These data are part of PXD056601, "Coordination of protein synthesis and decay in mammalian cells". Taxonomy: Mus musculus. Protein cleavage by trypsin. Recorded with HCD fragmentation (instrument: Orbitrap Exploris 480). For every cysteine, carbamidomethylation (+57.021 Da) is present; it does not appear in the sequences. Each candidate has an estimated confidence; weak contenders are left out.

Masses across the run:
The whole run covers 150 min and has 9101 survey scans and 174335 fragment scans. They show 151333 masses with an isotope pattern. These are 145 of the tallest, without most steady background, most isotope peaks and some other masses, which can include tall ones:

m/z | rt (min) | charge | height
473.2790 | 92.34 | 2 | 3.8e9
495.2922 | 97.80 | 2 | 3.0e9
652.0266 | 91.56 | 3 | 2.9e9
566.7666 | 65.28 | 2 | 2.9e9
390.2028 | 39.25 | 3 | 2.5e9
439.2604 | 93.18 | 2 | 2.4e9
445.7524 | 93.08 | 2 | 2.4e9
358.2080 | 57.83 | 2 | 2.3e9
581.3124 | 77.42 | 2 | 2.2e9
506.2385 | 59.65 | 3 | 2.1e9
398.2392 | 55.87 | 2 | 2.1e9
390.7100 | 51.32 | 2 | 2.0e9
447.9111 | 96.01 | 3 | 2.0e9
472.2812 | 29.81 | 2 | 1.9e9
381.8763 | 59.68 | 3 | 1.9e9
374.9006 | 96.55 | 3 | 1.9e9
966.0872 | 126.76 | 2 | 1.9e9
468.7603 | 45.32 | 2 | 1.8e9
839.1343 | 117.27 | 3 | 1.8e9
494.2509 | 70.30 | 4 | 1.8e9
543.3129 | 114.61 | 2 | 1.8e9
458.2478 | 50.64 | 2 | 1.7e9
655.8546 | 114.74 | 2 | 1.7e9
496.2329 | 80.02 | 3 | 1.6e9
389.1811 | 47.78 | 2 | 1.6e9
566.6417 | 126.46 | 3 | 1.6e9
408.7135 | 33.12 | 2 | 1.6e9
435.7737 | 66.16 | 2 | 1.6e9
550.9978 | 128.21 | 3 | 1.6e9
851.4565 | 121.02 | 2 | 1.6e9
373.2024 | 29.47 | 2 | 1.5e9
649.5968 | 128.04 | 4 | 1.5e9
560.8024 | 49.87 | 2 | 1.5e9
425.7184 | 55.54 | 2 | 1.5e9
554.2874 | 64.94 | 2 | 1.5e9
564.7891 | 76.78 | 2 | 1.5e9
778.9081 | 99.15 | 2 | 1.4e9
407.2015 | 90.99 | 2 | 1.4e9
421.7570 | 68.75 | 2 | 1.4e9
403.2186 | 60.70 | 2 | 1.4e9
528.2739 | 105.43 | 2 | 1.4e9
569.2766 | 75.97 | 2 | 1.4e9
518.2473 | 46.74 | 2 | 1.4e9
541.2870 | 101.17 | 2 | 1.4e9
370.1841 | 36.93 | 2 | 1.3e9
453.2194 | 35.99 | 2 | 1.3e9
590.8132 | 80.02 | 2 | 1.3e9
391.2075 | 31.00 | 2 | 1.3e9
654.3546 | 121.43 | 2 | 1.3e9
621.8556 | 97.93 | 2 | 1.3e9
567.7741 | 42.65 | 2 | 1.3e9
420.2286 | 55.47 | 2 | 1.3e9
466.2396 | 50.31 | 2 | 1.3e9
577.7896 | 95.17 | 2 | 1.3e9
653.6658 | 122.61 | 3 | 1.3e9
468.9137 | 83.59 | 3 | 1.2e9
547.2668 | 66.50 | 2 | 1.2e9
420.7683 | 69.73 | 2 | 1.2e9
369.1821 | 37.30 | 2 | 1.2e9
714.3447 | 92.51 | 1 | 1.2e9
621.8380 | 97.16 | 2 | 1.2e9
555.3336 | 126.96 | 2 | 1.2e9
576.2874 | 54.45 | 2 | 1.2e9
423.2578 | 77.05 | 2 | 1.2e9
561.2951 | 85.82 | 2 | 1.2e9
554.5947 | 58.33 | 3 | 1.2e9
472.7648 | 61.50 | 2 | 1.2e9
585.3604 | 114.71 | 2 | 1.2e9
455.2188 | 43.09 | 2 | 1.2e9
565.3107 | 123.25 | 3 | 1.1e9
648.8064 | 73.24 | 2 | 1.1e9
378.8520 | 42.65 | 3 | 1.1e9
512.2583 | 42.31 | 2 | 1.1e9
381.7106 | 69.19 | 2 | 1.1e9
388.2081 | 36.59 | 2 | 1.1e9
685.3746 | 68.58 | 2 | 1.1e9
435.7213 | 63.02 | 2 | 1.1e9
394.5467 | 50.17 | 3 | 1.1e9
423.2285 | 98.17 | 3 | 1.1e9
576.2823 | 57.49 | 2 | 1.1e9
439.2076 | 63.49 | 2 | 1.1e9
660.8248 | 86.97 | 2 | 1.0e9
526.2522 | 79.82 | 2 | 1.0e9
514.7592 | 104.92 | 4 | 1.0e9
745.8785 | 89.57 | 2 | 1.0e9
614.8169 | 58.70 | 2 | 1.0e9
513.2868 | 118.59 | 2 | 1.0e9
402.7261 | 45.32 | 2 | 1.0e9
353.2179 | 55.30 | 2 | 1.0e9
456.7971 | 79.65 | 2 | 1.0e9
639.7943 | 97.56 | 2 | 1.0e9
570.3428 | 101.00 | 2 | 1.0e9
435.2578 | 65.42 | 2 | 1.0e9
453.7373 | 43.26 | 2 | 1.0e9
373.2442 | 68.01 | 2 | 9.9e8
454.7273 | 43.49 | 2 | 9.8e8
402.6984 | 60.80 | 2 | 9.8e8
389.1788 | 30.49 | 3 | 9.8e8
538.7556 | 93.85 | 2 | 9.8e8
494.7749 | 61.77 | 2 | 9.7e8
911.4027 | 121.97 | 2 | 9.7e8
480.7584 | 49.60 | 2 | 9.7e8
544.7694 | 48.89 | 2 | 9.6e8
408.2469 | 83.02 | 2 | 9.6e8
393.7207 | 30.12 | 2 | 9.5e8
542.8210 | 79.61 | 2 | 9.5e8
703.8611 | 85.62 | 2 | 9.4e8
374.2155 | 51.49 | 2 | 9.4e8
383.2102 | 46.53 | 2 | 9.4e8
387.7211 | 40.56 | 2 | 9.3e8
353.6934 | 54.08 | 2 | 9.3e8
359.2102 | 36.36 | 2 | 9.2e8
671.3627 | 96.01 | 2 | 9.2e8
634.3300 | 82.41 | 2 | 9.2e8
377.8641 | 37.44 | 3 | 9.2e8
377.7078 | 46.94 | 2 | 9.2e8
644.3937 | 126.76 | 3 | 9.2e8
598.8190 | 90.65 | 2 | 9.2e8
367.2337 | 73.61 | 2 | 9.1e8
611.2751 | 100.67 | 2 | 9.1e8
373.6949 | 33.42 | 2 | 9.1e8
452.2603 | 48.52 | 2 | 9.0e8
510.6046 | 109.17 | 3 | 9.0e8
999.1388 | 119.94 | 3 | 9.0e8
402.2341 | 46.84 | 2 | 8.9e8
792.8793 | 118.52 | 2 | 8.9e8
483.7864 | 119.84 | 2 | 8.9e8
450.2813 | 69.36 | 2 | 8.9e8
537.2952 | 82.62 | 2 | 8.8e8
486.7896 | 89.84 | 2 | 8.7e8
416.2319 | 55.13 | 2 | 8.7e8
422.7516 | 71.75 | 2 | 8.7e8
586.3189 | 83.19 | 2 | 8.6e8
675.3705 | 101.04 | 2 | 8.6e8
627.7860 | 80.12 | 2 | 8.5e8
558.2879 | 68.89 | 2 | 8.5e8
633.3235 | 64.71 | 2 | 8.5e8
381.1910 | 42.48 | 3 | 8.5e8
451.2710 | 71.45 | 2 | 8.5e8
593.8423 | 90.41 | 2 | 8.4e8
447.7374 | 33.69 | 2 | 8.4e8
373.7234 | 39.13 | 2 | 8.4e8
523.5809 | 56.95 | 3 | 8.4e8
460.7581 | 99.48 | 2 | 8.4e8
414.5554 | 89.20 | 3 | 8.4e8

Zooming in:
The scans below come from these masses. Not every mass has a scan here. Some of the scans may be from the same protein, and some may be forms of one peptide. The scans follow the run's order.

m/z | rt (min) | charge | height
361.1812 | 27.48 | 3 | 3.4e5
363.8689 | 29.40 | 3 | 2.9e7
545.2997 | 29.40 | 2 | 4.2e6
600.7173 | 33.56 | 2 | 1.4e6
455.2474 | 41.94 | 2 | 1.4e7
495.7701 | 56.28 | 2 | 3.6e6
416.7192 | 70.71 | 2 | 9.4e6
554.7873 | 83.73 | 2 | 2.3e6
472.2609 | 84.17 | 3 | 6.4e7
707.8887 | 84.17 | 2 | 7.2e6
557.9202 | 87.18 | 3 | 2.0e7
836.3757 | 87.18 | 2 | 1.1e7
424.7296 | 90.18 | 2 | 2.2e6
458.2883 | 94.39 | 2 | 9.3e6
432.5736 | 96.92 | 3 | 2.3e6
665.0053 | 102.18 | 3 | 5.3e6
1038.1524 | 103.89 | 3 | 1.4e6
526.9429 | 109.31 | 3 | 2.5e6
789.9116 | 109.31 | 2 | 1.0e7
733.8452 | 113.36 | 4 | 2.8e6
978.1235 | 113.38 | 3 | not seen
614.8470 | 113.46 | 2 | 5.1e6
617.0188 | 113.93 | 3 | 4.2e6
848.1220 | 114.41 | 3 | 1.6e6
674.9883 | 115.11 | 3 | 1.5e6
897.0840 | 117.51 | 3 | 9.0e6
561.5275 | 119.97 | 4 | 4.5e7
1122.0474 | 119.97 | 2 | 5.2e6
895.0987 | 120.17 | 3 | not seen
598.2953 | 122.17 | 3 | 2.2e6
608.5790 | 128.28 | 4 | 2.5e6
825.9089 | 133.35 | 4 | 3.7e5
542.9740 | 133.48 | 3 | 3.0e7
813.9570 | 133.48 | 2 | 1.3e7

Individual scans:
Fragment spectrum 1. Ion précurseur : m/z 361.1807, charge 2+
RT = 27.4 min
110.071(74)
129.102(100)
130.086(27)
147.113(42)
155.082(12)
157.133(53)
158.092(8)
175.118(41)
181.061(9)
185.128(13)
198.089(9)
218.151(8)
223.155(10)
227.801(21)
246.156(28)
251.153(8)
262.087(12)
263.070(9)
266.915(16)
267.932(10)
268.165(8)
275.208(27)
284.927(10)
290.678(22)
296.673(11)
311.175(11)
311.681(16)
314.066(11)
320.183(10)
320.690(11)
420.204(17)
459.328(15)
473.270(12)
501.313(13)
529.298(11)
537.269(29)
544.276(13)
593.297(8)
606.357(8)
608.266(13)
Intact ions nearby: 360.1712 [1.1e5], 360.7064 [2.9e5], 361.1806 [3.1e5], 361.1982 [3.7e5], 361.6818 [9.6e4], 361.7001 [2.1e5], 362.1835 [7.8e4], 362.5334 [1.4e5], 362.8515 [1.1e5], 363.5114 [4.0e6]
Leading candidate: unassigned

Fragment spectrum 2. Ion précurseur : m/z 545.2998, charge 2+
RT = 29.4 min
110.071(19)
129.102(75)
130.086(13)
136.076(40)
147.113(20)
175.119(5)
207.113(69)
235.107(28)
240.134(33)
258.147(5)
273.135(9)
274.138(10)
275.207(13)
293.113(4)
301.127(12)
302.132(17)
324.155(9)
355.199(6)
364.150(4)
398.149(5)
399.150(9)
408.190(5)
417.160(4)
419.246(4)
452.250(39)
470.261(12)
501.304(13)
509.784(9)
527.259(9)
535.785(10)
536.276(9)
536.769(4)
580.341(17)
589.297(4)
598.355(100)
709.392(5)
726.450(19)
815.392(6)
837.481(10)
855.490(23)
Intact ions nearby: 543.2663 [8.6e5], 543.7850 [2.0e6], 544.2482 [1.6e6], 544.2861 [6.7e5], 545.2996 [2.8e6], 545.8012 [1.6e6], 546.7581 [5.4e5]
Leading candidate: AYEKPPEKK
Conf.: very high
Close rivals: -
Source protein: Interleukin enhancer-binding factor 2 (Ilf2, Q9CXY6)
Peaks accounted for: 129.102: y1-H2O, 130.086: y1-NH3, 136.076: Imm-Y, 147.113: y1, 207.113: a2, 235.107: b2, 275.207: y2, 293.113: internal YE, 324.155: internal PPE, 355.199: internal EKP, 364.150: b3, 419.246: y7-H2O++, 452.250: internal EKPP, 501.304: y4, 509.784: y8++, 580.341: y5-H2O, 589.297: b5, 598.355: y5, 726.450: y6, 815.392: b7, 837.481: y7-H2O, 855.490: y7

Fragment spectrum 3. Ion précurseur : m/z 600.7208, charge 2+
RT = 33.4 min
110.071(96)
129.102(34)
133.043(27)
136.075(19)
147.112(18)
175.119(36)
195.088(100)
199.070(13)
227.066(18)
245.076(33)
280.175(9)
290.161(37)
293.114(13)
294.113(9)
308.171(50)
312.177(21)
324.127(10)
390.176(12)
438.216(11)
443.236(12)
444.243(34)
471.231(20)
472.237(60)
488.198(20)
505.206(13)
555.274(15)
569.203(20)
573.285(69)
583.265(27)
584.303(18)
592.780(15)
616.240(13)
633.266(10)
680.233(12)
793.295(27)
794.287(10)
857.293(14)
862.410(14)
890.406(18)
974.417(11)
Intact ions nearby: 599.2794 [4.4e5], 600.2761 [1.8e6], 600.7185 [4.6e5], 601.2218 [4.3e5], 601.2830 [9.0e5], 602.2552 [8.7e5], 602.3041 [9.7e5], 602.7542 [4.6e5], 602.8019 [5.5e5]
Leading candidate: no confident match

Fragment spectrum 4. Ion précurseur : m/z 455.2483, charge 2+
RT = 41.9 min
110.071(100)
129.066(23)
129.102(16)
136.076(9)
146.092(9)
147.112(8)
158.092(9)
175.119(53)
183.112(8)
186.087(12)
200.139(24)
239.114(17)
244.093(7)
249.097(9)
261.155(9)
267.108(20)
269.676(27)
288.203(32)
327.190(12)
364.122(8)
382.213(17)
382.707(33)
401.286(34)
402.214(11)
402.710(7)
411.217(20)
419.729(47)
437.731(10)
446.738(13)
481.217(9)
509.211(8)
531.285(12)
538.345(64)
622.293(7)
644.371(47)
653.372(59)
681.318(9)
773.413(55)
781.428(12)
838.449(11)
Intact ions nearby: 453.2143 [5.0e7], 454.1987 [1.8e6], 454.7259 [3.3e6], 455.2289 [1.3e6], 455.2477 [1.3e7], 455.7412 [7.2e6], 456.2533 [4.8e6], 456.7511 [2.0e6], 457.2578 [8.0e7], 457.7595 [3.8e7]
Leading candidate: AGQDHLLR
Conf.: very high
Close rivals: -
Source protein: UDP-N-acetylhexosamine pyrophosphorylase-like protein 1 (Uap1l1, Q3TW96)
Peaks accounted for: 110.071: Imm-H, 129.066: b2, 158.092: y1-NH3, 175.119: y1, 186.087: internal GQ, 239.114: b3-H2O, 244.093: internal QD, 269.676: y4++, 288.203: y2, 327.190: y5++, 382.213: y6-H2O++, 382.707: y6-NH3++, 401.286: y3, 411.217: y7-NH3++, 419.729: y7++, 446.738: precursor-NH3++, 481.217: a5, 509.211: b5, 538.345: y4, 622.293: b6, 653.372: y5, 781.428: y6, 838.449: y7

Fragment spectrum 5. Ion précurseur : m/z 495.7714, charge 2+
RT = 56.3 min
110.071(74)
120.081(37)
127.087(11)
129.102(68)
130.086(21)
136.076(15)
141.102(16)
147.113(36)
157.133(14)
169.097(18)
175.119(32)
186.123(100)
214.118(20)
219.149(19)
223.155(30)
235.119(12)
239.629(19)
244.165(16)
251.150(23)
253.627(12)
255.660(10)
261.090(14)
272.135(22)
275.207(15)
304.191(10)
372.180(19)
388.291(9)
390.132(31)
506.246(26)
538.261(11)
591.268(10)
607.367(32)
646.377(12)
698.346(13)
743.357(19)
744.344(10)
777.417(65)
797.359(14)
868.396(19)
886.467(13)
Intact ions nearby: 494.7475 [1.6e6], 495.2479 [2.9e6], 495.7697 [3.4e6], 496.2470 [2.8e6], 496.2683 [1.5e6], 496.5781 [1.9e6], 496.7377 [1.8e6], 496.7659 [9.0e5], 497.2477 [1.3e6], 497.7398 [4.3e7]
Leading candidate: NVMEELKK
Conf.: high
Close rivals: -
Source protein: Ceramide transfer protein (Cert1, Q9EQG9)
Peaks accounted for: 129.102: y1-H2O, 130.086: y1-NH3, 147.113: y1, 186.123: a2, 214.118: b2, 275.207: y2, 388.291: y3, 390.132: internal MEE, 646.377: y5, 777.417: y6
Apparently also in the isolation window: RDPHLACVAYER (3+, m/z 496.25): 175.119: y1, 272.135: b2, 506.246: b4, 538.261: y4, 797.359: y6, 868.396: y7

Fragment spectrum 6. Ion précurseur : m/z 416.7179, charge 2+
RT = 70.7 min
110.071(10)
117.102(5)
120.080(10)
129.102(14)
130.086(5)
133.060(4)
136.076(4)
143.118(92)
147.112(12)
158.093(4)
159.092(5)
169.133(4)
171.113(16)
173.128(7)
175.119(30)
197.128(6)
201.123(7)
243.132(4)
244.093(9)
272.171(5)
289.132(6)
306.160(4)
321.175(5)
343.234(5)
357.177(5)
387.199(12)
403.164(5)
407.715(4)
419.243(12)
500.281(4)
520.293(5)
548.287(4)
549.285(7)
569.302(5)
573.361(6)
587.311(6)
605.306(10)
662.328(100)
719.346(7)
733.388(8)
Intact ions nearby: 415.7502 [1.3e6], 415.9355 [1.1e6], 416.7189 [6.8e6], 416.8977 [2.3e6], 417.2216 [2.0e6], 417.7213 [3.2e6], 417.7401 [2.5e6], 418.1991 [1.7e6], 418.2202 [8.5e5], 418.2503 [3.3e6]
Leading candidate: GLGGELMR
Conf.: high
Close rivals: LGADLMGR (very low)
Different peptides fit this precursor.
Peaks accounted for, assuming the first: 143.118: a2, 158.093: y1-NH3, 171.113: b2, 175.119: y1, 243.132: internal EL, 244.093: internal GGE, 289.132: y2-NH3, 306.160: y2, 357.177: internal LGGE, 407.715: precursor-H2O++, 419.243: y3, 548.287: y4, 605.306: y5, 662.328: y6

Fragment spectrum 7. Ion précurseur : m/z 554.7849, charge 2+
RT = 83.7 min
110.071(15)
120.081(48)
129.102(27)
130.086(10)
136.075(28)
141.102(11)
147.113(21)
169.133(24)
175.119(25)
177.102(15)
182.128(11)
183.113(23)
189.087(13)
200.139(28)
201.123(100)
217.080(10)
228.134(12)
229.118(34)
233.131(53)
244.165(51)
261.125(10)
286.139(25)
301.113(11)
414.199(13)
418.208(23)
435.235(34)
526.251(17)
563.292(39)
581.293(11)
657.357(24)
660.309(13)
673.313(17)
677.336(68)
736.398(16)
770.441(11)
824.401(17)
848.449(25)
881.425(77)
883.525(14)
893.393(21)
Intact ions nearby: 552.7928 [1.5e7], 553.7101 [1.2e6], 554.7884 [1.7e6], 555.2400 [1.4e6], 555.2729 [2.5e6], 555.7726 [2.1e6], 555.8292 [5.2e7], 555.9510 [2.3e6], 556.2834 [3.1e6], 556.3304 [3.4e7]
Leading candidate: M[Oxidation]LPAVTFEGK
Conf.: high
Close rivals: -
Source protein: UDP-N-acetylhexosamine pyrophosphorylase-like protein 1 (Uap1l1, Q3TW96)
Peaks accounted for: 120.081: Imm-F, 129.102: y1-H2O, 130.086: y1-NH3, 147.113: y1, 233.131: a2, 261.125: b2, 563.292: y5-H2O, 581.293: y5, 848.449: y8

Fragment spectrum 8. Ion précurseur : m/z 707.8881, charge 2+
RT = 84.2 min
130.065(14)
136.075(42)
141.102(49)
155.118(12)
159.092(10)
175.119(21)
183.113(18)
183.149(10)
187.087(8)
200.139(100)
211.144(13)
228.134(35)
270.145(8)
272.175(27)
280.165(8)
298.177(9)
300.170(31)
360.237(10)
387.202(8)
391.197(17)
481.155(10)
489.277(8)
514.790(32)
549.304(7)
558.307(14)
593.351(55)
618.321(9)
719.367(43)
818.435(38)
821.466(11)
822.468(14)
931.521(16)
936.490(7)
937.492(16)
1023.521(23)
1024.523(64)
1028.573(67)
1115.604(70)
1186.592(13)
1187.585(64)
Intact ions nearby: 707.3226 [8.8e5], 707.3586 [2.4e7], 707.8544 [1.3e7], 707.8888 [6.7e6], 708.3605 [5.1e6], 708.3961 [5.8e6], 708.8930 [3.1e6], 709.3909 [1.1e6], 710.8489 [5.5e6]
Leading candidate: IWSPLVTEEGKR
Conf.: very high
Close rivals: -
Source protein: PDZ and LIM domain protein 1 (Pdlim1, O70400)
Peaks accounted for: 159.092: Imm-W, 175.119: y1, 272.175: a2, 280.165: internal SPL-H2O, 298.177: internal SPL, 300.170: b2, 360.237: y3, 387.202: b3, 489.277: y4, 514.790: y9++, 549.304: y10-H2O++, 558.307: y10++, 618.321: y5, 719.367: y6, 818.435: y7, 931.521: y8, 1028.573: y9, 1115.604: y10
Apparently also in the isolation window: NLYSDDIPHALR (2+, m/z 707.36): 228.134: b2, 391.197: b3, 593.351: y5, 821.466: y7, 936.490: y8, 1023.521: y9, 1186.592: y10

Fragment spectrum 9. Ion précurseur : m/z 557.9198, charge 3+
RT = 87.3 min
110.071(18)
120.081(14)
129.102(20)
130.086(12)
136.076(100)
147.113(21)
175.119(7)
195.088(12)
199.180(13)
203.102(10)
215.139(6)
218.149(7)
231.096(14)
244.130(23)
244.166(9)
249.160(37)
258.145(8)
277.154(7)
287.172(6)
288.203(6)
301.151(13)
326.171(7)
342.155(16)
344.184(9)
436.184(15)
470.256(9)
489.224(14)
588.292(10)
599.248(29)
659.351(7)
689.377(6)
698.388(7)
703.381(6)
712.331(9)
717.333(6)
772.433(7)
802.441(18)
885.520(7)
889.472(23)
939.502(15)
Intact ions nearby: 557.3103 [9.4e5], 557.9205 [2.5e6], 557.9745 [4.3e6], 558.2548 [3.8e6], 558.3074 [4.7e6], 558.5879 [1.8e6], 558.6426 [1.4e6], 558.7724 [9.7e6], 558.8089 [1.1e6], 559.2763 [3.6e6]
Leading candidate: GHFFVEDQIYCEK
Conf.: very high
Close rivals: -
Source protein: PDZ and LIM domain protein 1 (Pdlim1, O70400)
Peaks accounted for: 110.071: Imm-H, 120.081: Imm-F, 129.102: y1-H2O, 130.086: y1-NH3, 136.076: Imm-Y, 147.113: y1, 195.088: b2, 249.160: internal IY-CO, 258.145: y2-H2O, 277.154: internal IY, 342.155: b3, 436.184: y3, 489.224: b4, 588.292: b5, 599.248: y4, 712.331: y5, 717.333: b6

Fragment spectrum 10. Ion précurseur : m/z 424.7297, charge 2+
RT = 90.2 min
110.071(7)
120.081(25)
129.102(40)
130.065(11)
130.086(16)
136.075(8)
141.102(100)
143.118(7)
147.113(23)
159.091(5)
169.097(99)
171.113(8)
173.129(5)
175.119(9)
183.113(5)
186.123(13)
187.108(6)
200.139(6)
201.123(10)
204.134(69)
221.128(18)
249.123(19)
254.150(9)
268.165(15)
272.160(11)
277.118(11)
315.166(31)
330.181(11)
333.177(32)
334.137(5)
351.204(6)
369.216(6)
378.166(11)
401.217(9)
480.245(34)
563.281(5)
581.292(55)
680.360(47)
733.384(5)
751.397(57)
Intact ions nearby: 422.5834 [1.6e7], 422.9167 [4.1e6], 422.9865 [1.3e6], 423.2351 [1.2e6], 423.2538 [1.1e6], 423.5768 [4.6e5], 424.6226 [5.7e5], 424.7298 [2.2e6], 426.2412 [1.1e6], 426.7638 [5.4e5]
Leading candidate: PAVTFEGK
Conf.: very high
Close rivals: -
Source protein: UDP-N-acetylhexosamine pyrophosphorylase-like protein 1 (Uap1l1, Q3TW96)
Peaks accounted for: 120.081: Imm-F, 129.102: y1-H2O, 130.086: y1-NH3, 141.102: a2, 143.118: internal AV-CO, 147.113: y1, 169.097: b2, 171.113: internal AV, 173.129: internal VT-CO, 183.113: internal VT-H2O, 186.123: y2-H2O, 187.108: y2-NH3, 201.123: internal VT, 204.134: y2, 221.128: internal TF-CO, 249.123: internal TF, 254.150: internal AVT-H2O, 268.165: b3, 272.160: internal AVT, 277.118: internal FE, 315.166: y3-H2O, 333.177: y3, 334.137: internal FEG, 351.204: b4-H2O, 369.216: b4, 378.166: internal TFE, 480.245: y4, 563.281: y5-H2O, 581.292: y5, 680.360: y6, 733.384: y7-H2O, 751.397: y7

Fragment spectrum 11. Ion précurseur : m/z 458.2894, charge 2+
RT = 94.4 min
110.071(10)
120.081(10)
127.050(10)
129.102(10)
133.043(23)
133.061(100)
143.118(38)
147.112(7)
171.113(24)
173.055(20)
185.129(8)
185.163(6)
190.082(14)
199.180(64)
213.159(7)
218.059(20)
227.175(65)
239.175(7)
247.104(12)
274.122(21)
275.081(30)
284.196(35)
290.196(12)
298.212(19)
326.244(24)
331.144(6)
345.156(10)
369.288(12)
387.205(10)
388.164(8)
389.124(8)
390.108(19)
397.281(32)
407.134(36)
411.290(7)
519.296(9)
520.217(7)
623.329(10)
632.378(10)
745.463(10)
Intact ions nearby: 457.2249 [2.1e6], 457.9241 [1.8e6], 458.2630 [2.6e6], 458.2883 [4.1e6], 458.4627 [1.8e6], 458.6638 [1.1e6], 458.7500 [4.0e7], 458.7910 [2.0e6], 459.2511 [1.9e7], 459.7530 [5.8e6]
Leading candidate: AVLLAMAVK
Conf.: very high
Close rivals: -
Source protein: Proteasome assembly chaperone 3 (Psmg3, Q9CZH3)
Peaks accounted for: 129.102: y1-H2O, 143.118: a2, 147.112: y1, 171.113: b2, 274.122: internal AMA, 284.196: b3, 298.212: internal LLA, 326.244: internal VLL, 369.288: a4, 387.205: internal LAMA, 397.281: b4, 519.296: y5, 632.378: y6, 745.463: y7

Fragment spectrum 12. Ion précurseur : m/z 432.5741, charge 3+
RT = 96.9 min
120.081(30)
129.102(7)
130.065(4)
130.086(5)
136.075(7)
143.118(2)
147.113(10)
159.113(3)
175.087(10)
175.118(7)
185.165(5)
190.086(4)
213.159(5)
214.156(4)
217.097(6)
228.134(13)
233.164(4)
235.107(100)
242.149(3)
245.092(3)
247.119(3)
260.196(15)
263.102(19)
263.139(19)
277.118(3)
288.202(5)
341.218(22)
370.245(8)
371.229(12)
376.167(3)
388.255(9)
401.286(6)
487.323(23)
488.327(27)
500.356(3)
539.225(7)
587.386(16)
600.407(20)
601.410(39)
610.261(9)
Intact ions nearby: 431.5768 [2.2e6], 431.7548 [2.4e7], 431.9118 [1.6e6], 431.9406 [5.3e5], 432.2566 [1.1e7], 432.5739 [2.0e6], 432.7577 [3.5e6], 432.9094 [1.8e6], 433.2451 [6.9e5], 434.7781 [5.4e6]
Leading candidate: none found

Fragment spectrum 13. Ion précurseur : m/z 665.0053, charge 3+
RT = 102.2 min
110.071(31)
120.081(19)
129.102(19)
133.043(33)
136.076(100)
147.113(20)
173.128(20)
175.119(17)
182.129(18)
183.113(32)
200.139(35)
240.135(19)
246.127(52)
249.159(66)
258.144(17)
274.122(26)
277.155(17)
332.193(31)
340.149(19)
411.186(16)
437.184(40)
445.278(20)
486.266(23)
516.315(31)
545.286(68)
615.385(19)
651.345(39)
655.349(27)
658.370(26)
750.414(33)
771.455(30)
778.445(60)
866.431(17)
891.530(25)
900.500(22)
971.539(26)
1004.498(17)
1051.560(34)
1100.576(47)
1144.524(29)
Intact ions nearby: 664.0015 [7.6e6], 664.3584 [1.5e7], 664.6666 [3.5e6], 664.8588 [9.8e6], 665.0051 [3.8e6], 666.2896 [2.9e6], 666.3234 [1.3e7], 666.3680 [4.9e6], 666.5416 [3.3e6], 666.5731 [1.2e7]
Leading candidate: ERVTPPEGYDVVTVFRE
Conf.: high
Close rivals: -
Source protein: PDZ and LIM domain protein 1 (Pdlim1, O70400)
Peaks accounted for: 120.081: Imm-F, 136.076: Imm-Y, 486.266: b4, 651.345: y5, 750.414: y6, 866.431: b8, 1144.524: b10
Apparently also in the isolation window: LYCIYVAIGQK (2+, m/z 664.36): 147.113: y1, 277.155: b2, 332.193: y3, 437.184: b3, 445.278: y4, 516.315: y5, 615.385: y6, 778.445: y7, 891.530: y8, 1051.560: y9

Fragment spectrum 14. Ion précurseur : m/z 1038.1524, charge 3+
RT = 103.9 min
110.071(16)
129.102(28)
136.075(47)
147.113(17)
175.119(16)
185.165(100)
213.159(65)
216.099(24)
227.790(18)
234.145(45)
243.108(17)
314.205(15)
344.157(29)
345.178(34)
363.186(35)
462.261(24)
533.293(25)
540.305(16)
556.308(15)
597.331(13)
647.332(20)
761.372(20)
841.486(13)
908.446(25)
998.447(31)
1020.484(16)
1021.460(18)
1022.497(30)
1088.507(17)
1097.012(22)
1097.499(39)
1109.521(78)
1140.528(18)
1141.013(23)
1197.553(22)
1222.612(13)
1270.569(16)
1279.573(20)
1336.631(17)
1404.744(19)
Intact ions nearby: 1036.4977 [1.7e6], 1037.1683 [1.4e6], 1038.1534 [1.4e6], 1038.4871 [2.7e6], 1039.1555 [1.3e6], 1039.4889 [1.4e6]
Leading candidate: VITNQYNSPTGLYSSENISNFNNAVESK with a sodium ion in place of a proton (+21.982 Da) (unlocalised)
Conf.: high
Close rivals: -
Source protein: PDZ and LIM domain protein 1 (Pdlim1, O70400)
Peaks accounted for: 129.102: y1-H2O, 136.075: Imm-Y, 147.113: y1, 185.165: a2, 213.159: b2, 216.099: internal TN, 234.145: y2, 243.108: internal NQ, 314.205: b3, 344.157: internal TNQ, 345.178: y3-H2O, 363.186: y3, 462.261: y4, 533.293: y5, 556.308: b5, 647.332: y6, 761.372: y7, 908.446: y8, 1022.497: y9, 1088.507: y20-NH3++, 1097.012: y20++, 1109.521: y10, 1140.528: y21++, 1197.553: y22++, 1222.612: y11, 1270.569: y23-NH3++, 1336.631: y12

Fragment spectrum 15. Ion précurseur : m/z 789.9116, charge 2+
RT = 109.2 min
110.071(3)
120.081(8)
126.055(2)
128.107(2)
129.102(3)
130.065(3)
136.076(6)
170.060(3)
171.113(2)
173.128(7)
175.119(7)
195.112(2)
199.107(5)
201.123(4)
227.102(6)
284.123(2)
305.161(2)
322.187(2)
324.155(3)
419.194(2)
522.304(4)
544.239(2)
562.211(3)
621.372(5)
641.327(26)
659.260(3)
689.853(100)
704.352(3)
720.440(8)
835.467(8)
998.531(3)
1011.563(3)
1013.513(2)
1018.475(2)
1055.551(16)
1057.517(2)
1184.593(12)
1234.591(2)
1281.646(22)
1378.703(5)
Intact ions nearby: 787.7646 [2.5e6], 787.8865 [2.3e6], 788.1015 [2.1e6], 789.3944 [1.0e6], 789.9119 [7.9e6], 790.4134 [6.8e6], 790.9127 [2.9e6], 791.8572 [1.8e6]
Leading candidate: VTPPEGYDVVTVFR
Conf.: very high
Close rivals: -
Source protein: PDZ and LIM domain protein 1 (Pdlim1, O70400)
Peaks accounted for: 120.081: Imm-F, 136.076: Imm-Y, 171.113: internal TP-CO, 173.128: a2, 175.119: y1, 195.112: internal PP, 199.107: internal TP, 201.123: b2, 227.102: internal PE, 284.123: internal PEG, 305.161: y2-NH3, 322.187: y2, 324.155: internal PPE, 522.304: y4, 544.239: internal PPEGY, 562.211: internal PEGYD, 621.372: y5, 641.327: y11++, 689.853: y12++, 720.440: y6, 835.467: y7, 998.531: y8, 1055.551: y9, 1057.517: b10, 1184.593: y10, 1281.646: y11, 1378.703: y12

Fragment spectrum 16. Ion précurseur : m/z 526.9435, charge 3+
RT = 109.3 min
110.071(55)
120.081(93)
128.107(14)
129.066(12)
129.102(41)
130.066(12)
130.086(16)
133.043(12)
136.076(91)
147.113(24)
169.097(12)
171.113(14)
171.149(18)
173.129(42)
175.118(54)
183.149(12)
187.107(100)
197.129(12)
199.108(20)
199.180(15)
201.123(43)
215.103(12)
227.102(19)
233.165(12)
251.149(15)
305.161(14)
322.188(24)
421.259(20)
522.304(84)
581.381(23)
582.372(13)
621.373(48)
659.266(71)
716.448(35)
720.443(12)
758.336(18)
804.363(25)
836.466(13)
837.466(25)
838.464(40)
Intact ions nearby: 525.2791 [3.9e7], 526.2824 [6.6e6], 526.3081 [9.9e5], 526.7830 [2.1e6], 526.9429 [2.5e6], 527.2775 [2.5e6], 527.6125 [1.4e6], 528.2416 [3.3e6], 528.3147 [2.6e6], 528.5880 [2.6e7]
The same neutral mass as scan 15, at another charge and at about the same time. Shared peaks include scan 15's b2, y1, y2, y4, y5 and y6.
Leading candidate: VTPPEGYDVVTVFR
Conf.: very high
Close rivals: -
Source protein: PDZ and LIM domain protein 1 (Pdlim1, O70400)
Peaks accounted for: 120.081: Imm-F, 136.076: Imm-Y, 171.113: internal TP-CO, 173.129: a2, 175.118: y1, 187.107: internal DV-CO, 199.108: internal TP, 201.123: b2, 215.103: internal DV, 227.102: internal PE, 305.161: y2-NH3, 322.188: y2, 421.259: y3, 522.304: y4, 621.373: y5, 659.266: internal PPEGYD, 720.443: y6

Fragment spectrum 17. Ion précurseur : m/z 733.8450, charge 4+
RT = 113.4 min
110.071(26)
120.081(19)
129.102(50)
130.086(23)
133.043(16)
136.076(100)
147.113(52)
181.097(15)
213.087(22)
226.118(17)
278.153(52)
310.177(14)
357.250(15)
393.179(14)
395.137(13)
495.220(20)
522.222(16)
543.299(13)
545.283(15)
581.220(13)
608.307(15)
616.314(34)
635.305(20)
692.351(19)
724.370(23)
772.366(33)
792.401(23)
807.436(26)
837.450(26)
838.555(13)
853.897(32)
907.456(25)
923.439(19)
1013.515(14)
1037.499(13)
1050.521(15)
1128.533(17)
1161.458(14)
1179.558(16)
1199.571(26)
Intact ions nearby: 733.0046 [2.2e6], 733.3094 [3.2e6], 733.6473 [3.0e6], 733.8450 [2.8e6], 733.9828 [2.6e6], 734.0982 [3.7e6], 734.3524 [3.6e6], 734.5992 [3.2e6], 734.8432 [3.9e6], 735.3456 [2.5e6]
Leading candidate: DKVAMAPDGNGGLYCALADHQILEDMK
Conf.: very high
Close rivals: -
Source protein: UDP-N-acetylhexosamine pyrophosphorylase-like protein 1 (Uap1l1, Q3TW96)
Peaks accounted for: 110.071: Imm-H, 129.102: y1-H2O, 130.086: y1-NH3, 133.043: Imm-C(cam), 136.076: Imm-Y, 147.113: y1, 213.087: internal PD, 226.118: b2-H2O, 278.153: y2, 393.179: y3, 395.137: internal YCA, 522.222: y4, 616.314: b6, 635.305: y5, 692.351: y12++, 772.366: y13++, 853.897: y14++, 1013.515: y8, 1128.533: y9, 1199.571: y10
Apparently also in the isolation window: LHDINAQMVEDQGFLDSLR (3+, m/z 734.36): 792.401: b7, 807.436: y7, 923.439: b8, 1050.521: y9, 1179.558: y10

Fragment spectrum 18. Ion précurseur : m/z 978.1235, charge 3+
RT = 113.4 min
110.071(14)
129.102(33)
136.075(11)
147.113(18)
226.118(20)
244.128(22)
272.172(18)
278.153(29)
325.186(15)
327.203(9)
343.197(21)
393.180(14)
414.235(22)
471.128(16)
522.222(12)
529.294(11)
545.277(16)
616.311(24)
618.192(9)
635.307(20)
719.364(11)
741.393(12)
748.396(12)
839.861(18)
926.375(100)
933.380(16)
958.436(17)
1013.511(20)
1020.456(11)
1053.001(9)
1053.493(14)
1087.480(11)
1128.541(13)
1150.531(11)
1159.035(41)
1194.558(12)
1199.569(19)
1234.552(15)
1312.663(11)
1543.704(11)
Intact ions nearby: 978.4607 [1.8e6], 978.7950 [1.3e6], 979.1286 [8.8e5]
The same neutral mass as scan 17, at another charge and at about the same time. Shared peaks include that scan's y1, y2, y3, y4, y5, y8, y9 and y10.
Leading candidate: DKVAMAPDGNGGLYCALADHQILEDMK
Conf.: very high
Close rivals: -
Source protein: UDP-N-acetylhexosamine pyrophosphorylase-like protein 1 (Uap1l1, Q3TW96)
Peaks accounted for: 110.071: Imm-H, 129.102: y1-H2O, 136.075: Imm-Y, 147.113: y1, 226.118: b2-H2O, 244.128: b2, 278.153: y2, 325.186: b3-H2O, 343.197: b3, 393.180: y3, 414.235: b4, 522.222: y4, 545.277: b5, 616.311: b6, 635.307: y5, 748.396: y6, 1013.511: y8, 1020.456: b20-NH3++, 1053.001: y19++, 1128.541: y9, 1150.531: y21-NH3++, 1159.035: y21++, 1194.558: y22++, 1199.569: y10, 1312.663: y11, 1543.704: y13

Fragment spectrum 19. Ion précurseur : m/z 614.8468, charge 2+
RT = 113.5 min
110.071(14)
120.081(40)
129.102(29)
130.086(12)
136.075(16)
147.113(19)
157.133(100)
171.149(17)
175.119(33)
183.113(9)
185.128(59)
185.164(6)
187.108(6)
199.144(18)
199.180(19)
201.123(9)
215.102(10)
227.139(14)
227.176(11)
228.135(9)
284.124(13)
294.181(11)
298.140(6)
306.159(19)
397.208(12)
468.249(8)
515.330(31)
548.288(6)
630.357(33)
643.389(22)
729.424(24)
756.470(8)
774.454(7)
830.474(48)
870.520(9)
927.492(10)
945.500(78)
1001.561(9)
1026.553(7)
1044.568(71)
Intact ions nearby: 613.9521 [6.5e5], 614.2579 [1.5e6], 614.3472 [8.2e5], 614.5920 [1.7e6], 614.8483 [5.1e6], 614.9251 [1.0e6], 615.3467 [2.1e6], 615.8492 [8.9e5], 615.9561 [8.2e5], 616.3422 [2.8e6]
Leading candidate: AIVDTVDNLLR
Conf.: very high
Close rivals: -
Source protein: Adhesion G protein-coupled receptor L2 (Adgrl2, Q8JZZ7)
Peaks accounted for: 157.133: a2, 175.119: y1, 183.113: internal TV-H2O, 185.128: b2, 187.108: internal VD-CO, 199.180: internal LL-CO, 201.123: internal TV, 215.102: internal VD, 227.176: internal LL, 228.135: internal NL, 515.330: y4, 630.357: y5, 729.424: y6, 830.474: y7, 927.492: y8-H2O, 945.500: y8, 1026.553: y9-H2O, 1044.568: y9

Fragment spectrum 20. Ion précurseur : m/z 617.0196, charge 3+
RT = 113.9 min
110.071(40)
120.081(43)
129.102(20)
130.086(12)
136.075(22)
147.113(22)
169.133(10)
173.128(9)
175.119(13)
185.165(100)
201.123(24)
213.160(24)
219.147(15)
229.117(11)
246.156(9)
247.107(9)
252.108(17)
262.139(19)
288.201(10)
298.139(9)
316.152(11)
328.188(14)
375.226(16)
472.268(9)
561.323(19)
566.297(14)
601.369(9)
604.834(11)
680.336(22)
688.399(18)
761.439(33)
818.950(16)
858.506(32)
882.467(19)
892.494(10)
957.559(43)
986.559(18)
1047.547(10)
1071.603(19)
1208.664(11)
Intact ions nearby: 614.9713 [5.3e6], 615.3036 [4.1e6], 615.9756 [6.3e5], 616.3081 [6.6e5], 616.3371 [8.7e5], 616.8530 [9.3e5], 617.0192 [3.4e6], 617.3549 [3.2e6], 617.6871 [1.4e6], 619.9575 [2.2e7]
Leading candidate: LVDISLHNPVSISVLDK
Conf.: very high
Close rivals: -
Source protein: ATP-dependent DNA helicase DDX31 (Ddx31, Q6NZQ2)
Peaks accounted for: 110.071: Imm-H, 129.102: y1-H2O, 130.086: y1-NH3, 147.113: y1, 173.128: internal IS-CO, 185.165: a2, 201.123: internal IS, 213.160: b2, 229.117: internal DI, 252.108: internal HN, 262.139: y2, 298.139: internal DIS-H2O, 316.152: internal DIS, 328.188: b3, 375.226: y3, 561.323: y5, 604.834: y11++, 761.439: y7, 818.950: y15++, 892.494: b8, 957.559: y9, 1071.603: y10, 1208.664: y11

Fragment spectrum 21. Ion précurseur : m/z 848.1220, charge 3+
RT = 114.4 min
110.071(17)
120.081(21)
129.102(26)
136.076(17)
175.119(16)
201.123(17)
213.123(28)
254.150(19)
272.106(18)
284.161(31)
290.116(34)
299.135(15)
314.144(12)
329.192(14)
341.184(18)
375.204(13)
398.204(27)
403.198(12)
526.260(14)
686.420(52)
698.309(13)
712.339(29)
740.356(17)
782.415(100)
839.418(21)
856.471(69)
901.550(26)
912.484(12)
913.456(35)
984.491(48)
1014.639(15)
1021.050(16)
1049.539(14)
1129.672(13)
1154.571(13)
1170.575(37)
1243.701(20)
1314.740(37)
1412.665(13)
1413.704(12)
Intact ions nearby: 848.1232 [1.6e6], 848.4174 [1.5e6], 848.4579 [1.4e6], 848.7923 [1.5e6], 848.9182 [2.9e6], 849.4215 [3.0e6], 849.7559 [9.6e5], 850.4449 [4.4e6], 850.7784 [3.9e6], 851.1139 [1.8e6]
Leading candidate: MGTLVSLEPSNVANDISKPVLTTR
Conf.: high
Close rivals: -
Source protein: Proteasome assembly chaperone 3 (Psmg3, Q9CZH3)
Peaks accounted for: 175.119: y1, 272.106: b3-H2O, 290.116: b3, 299.135: internal PSN, 375.204: a4, 398.204: internal PSNV, 403.198: b4, 686.420: y6, 856.471: y16++, 901.550: y8, 912.484: y17-NH3++, 1014.639: y9, 1021.050: y19++, 1243.701: y11, 1314.740: y12, 1413.704: b14

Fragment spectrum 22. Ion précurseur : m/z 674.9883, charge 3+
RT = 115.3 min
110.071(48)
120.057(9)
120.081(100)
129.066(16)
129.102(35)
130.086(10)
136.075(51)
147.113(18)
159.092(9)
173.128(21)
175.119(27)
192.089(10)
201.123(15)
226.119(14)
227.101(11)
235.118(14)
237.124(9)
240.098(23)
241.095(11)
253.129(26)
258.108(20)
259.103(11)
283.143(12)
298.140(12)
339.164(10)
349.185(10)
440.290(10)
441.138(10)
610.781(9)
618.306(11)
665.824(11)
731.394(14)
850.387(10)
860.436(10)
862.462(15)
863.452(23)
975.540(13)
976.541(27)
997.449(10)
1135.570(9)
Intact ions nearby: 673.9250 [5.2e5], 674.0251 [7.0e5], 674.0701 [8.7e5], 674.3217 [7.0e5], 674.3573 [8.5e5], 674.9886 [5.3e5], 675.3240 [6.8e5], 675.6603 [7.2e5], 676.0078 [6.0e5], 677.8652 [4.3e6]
Leading candidate: EQVFSPEAFQELDLHPH
Conf.: high
Close rivals: -
Source protein: ATP-dependent DNA helicase DDX31 (Ddx31, Q6NZQ2)
Peaks accounted for: 110.071: Imm-H, 120.081: Imm-F, 240.098: b2-H2O, 253.129: y2, 258.108: b2, 339.164: b3-H2O, 618.306: y5, 731.394: y6, 860.436: y7, 1135.570: y9

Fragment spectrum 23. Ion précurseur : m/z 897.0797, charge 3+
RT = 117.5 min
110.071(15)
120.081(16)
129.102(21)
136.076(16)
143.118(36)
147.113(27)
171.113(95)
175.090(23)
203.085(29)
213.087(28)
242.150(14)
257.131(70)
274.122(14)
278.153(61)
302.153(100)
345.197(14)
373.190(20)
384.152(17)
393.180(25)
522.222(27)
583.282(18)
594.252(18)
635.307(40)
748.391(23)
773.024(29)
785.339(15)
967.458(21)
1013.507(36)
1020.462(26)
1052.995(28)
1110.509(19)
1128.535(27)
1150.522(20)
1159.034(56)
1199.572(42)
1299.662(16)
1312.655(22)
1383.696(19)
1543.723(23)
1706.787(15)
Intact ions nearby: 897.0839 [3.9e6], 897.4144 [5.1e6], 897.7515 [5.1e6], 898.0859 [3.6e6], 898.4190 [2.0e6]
Against scan 18, the neutral mass is about 243.13 Da lighter. Recurring here: that scan's y6, y8, y9, y10, y11, y13, y19++ and y21++. Moved by the same mass: scan 18's b5 to 302.153 (b3 here).
Leading candidate: VAMAPDGNGGLYCALADHQILEDMK
Conf.: high
Close rivals: -
Source protein: UDP-N-acetylhexosamine pyrophosphorylase-like protein 1 (Uap1l1, Q3TW96)
Peaks accounted for: 110.071: Imm-H, 129.102: y1-H2O, 136.076: Imm-Y, 143.118: a2, 147.113: y1, 171.113: b2, 175.090: internal AM-CO, 203.085: internal AM, 213.087: internal PD, 242.150: internal QI, 274.122: internal AMA, 278.153: y2, 302.153: b3, 345.197: a4, 373.190: b4, 384.152: internal PDGN, 393.180: y3, 522.222: y4, 635.307: y5, 748.391: y6, 967.458: y17++, 1013.507: y8, 1052.995: y19++, 1110.509: y20++, 1128.535: y9, 1150.522: y21-NH3++, 1159.034: y21++, 1199.572: y10, 1312.655: y11, 1383.696: y12, 1543.723: y13, 1706.787: y14

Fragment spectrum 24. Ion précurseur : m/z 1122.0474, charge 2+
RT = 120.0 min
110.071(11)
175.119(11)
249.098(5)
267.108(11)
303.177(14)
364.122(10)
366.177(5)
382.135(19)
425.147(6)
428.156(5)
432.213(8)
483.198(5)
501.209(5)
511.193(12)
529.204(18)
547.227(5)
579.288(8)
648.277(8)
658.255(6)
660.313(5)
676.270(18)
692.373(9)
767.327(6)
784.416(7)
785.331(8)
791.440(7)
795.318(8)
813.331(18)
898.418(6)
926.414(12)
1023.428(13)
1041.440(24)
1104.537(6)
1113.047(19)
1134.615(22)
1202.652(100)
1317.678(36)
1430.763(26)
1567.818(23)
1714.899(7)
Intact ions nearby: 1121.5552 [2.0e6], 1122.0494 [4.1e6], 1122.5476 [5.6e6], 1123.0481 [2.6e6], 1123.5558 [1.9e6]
Leading candidate: EHDFFHLDPTNVVLFEQR
Conf.: very high
Close rivals: -
Source protein: UDP-N-acetylhexosamine pyrophosphorylase-like protein 1 (Uap1l1, Q3TW96)
Peaks accounted for: 110.071: Imm-H, 175.119: y1, 249.098: b2-H2O, 267.108: b2, 303.177: y2, 364.122: b3-H2O, 366.177: internal HLD, 382.135: b3, 501.209: a4, 511.193: b4-H2O, 529.204: b4, 547.227: internal HDFF, 579.288: y4, 648.277: a5, 658.255: b5-H2O, 676.270: b5, 692.373: y5, 784.416: y13++, 785.331: a6, 791.440: y6, 795.318: b6-H2O, 813.331: b6, 898.418: a7, 926.414: b7, 1023.428: b8-H2O, 1041.440: b8, 1113.047: precursor-H2O++, 1202.652: y10, 1317.678: y11, 1430.763: y12, 1567.818: y13, 1714.899: y14

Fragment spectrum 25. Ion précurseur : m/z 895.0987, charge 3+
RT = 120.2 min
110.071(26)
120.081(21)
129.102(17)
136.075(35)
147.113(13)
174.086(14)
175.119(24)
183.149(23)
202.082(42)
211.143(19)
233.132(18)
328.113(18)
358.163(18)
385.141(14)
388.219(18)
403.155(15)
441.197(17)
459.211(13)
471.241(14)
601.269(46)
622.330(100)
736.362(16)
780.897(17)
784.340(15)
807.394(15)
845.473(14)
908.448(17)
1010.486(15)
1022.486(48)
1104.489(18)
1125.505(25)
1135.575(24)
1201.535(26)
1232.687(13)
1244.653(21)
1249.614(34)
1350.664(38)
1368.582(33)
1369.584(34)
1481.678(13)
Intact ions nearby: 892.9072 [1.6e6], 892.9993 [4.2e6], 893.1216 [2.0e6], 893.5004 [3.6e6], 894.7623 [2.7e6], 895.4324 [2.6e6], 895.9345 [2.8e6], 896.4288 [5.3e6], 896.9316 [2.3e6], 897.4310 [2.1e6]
Leading candidate: QGTHCTVPWYIM[Oxidation]TSEFTLGPTIK
Conf.: low
Close rivals: SAATQM[Oxidation]APPSGPPATAPGGRGHSHRDR (very low)
Different peptides fit this precursor.
Source protein: UDP-N-acetylhexosamine pyrophosphorylase-like protein 1 (Uap1l1, Q3TW96), if the peptide is right
Peaks accounted for, assuming the first: 110.071: Imm-H, 120.081: Imm-F, 129.102: y1-H2O, 136.075: Imm-Y, 147.113: y1, 441.197: b8++, 784.340: b7, 1104.489: b19-H2O++, 1249.614: y21++
Apparently also in the isolation window: DDPLTNLNTAFDVAER (2+, m/z 895.93): 175.119: y1, 328.113: b3, 736.362: y6, 807.394: y7, 908.448: y8, 1022.486: y9, 1135.575: y10, 1350.664: y12

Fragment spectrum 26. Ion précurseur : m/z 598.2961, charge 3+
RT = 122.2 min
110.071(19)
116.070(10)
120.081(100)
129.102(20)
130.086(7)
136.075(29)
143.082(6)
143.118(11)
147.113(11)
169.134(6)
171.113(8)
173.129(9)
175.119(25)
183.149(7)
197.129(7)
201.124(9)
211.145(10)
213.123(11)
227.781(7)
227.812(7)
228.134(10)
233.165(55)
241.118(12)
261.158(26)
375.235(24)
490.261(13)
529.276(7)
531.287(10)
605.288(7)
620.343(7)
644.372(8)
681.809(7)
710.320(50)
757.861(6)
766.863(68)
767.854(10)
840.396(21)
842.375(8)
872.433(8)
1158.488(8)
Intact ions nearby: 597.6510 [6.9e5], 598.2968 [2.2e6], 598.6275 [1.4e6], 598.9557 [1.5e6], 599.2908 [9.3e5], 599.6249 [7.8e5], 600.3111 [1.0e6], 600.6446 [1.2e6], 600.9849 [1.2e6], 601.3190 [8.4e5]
Leading candidate: LFIGGLSFETTDDSLR + a sodium ion in place of a proton (+21.982 Da) (site open)
Conf.: high
Close rivals: -
Source protein: Heterogeneous nuclear ribonucleoprotein A3 (Hnrnpa3, Q8BG05)
Peaks accounted for: 120.081: Imm-F, 143.118: internal IG-CO, 171.113: internal IG, 173.129: internal LS-CO, 175.119: y1, 201.124: internal LS, 228.134: internal IGG, 233.165: a2, 261.158: b2, 375.235: y3, 490.261: y4, 605.288: y5, 681.809: y12++, 710.320: y13++, 757.861: y14-H2O++, 766.863: y14++, 840.396: y15++

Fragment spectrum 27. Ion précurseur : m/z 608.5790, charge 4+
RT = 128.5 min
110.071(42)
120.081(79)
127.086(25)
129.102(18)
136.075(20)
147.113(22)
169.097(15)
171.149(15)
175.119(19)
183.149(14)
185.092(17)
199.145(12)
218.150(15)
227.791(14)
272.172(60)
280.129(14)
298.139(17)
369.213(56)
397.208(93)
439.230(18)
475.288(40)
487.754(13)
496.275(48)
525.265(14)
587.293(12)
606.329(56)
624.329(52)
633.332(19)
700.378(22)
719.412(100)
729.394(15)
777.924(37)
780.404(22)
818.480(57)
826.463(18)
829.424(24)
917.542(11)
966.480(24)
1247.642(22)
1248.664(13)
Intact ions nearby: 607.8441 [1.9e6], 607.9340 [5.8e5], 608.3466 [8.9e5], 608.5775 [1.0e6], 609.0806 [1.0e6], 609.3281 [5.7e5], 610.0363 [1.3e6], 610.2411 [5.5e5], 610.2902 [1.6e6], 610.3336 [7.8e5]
Leading candidate: DPGLLHFPPPLPALHELWEPR
Conf.: very high
Close rivals: -
Source protein: Delta(14)-sterol reductase LBR (Lbr, Q3U9G9)
Peaks accounted for: 110.071: Imm-H, 120.081: Imm-F, 169.097: internal PA, 175.119: y1, 185.092: a2, 272.172: y2, 439.230: b8++, 487.754: b9++, 496.275: b5, 587.293: y4, 624.329: y10++, 633.332: b6, 700.378: y5, 729.394: y12++, 777.924: y13++, 780.404: b7, 826.463: y14++, 829.424: y6, 966.480: y7, 1247.642: y10

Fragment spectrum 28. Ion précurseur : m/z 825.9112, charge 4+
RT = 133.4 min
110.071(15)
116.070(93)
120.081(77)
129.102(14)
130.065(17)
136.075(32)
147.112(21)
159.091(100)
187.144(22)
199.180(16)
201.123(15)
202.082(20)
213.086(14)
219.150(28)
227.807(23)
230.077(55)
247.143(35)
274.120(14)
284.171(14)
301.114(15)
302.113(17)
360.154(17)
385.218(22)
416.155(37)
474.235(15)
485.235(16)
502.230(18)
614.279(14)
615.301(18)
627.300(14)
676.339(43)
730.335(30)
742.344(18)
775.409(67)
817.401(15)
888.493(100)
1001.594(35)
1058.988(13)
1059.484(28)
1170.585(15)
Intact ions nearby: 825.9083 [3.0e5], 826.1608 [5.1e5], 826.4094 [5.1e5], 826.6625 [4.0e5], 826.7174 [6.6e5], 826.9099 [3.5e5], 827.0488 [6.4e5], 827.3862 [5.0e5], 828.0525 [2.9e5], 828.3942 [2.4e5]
Leading candidate: NDWETTIENFHVVETLADNAIIVYQTHK
Conf.: high
Close rivals: -
Source protein: Ceramide transfer protein (Cert1, Q9EQG9)
Peaks accounted for: 110.071: Imm-H, 120.081: Imm-F, 129.102: y1-H2O, 136.075: Imm-Y, 147.112: y1, 159.091: Imm-W, 202.082: a2, 230.077: b2, 274.120: internal DW-CO, 284.171: y2, 301.114: internal ADN, 302.113: internal DW, 385.218: y3, 416.155: b3, 676.339: y5, 775.409: y6, 888.493: y7

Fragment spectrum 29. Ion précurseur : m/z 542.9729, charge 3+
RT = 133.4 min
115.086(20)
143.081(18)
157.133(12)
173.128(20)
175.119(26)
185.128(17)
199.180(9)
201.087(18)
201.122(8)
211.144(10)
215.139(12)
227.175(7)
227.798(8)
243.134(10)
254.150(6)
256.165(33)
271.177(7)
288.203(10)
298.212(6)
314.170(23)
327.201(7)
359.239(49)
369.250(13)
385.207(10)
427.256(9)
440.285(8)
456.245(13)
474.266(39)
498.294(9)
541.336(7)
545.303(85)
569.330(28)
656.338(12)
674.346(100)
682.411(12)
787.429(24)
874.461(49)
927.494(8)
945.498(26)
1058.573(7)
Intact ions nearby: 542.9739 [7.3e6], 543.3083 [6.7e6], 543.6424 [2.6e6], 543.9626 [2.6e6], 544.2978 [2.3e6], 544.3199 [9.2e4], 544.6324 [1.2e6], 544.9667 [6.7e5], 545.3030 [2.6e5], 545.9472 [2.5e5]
Leading candidate: AALLAELASLEADALR
Conf.: very high
Close rivals: -
Source protein: UDP-N-acetylhexosamine pyrophosphorylase-like protein 1 (Uap1l1, Q3TW96)
Peaks accounted for: 115.086: a2, 143.081: b2, 157.133: internal AL-CO, 173.128: internal SL-CO, 175.119: y1, 185.128: internal AL, 199.180: internal LL-CO, 201.087: internal AE, 201.122: internal SL, 215.139: internal EL-CO, 227.175: internal LL, 243.134: internal EL, 256.165: b3, 271.177: y2-NH3, 288.203: y2, 298.212: internal ALL, 314.170: internal LAE, 359.239: y3, 369.250: b4, 385.207: internal AELA, 427.256: internal LLAE, 440.285: b5, 474.266: y4, 541.336: a6, 545.303: y5, 569.330: b6, 656.338: y6-H2O, 674.346: y6, 682.411: b7, 787.429: y7, 874.461: y8, 927.494: y9-H2O, 945.498: y9, 1058.573: y10

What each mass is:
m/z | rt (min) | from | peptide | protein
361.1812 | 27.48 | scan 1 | unknown | -
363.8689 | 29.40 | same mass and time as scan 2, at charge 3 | AYEKPPEKK | Ilf2
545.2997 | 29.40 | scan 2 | AYEKPPEKK | Ilf2
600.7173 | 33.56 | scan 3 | unknown | -
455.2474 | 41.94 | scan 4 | AGQDHLLR | Uap1l1
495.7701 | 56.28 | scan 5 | NVMEELKK | Cert1
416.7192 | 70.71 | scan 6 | GLGGELMR | -
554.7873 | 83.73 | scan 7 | M[Oxidation]LPAVTFEGK | Uap1l1
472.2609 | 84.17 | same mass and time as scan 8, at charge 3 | IWSPLVTEEGKR | Pdlim1
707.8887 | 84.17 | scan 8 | IWSPLVTEEGKR | Pdlim1
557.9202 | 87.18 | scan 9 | GHFFVEDQIYCEK | Pdlim1
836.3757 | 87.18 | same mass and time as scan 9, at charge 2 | GHFFVEDQIYCEK | Pdlim1
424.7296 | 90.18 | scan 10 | PAVTFEGK | Uap1l1
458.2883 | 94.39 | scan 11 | AVLLAMAVK | Psmg3
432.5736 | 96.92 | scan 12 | unknown | -
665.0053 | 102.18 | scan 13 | ERVTPPEGYDVVTVFRE | Pdlim1
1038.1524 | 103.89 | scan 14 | VITNQYNSPTGLYSSENISNFNNAVESK plus a sodium ion in place of a proton (+21.982 Da), site not determined | Pdlim1
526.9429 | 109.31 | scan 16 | VTPPEGYDVVTVFR | Pdlim1
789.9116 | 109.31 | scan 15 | VTPPEGYDVVTVFR | Pdlim1
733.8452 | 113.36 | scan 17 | DKVAMAPDGNGGLYCALADHQILEDMK | Uap1l1
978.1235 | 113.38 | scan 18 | DKVAMAPDGNGGLYCALADHQILEDMK | Uap1l1
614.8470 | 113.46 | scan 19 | AIVDTVDNLLR | Adgrl2
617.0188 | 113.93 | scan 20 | LVDISLHNPVSISVLDK | Ddx31
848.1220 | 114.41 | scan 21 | MGTLVSLEPSNVANDISKPVLTTR | Psmg3
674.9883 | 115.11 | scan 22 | EQVFSPEAFQELDLHPH | Ddx31
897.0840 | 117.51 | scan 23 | VAMAPDGNGGLYCALADHQILEDMK | Uap1l1
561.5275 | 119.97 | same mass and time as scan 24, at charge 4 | EHDFFHLDPTNVVLFEQR | Uap1l1
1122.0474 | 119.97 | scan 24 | EHDFFHLDPTNVVLFEQR | Uap1l1
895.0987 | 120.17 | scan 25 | QGTHCTVPWYIM[Oxidation]TSEFTLGPTIK (uncertain) | Uap1l1, if the peptide is right
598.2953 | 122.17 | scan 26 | LFIGGLSFETTDDSLR + a sodium ion in place of a proton (+21.982 Da) (site open) | Hnrnpa3
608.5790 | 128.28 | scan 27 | DPGLLHFPPPLPALHELWEPR | Lbr
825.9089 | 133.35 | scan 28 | NDWETTIENFHVVETLADNAIIVYQTHK | Cert1
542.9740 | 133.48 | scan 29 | AALLAELASLEADALR | Uap1l1
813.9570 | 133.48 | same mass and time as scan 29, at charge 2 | AALLAELASLEADALR | Uap1l1

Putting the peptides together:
- Scans 4, 7, 10, 17, 18, 23, 24 and 29: 7 peptides of UDP-N-acetylhexosamine pyrophosphorylase-like protein 1 (Uap1l1, Q3TW96). These scans cover residues 14-21, 32-47, 183-210 and 217-243 of its 507 residues. Scan 25 may belong here too.
- Scans 5 and 28: 2 peptides of Ceramide transfer protein (Cert1, Q9EQG9). These scans cover residues 293-300 and 469-496 of its 624 residues.
- Scans 8, 9, 13, 14, 15 and 16: 5 peptides of PDZ and LIM domain protein 1 (Pdlim1, O70400). These scans cover residues 88-99, 137-164, 295-307 and 311-327 of its 327 residues.
- Scans 11 and 21: 2 peptides of Proteasome assembly chaperone 3 (Psmg3, Q9CZH3). These scans cover residues 42-65 and 94-102 of its 122 residues.
- Scans 20 and 22: 2 peptides of ATP-dependent DNA helicase DDX31 (Ddx31, Q6NZQ2). These scans cover residues 97-113 and 305-321 of its 687 residues.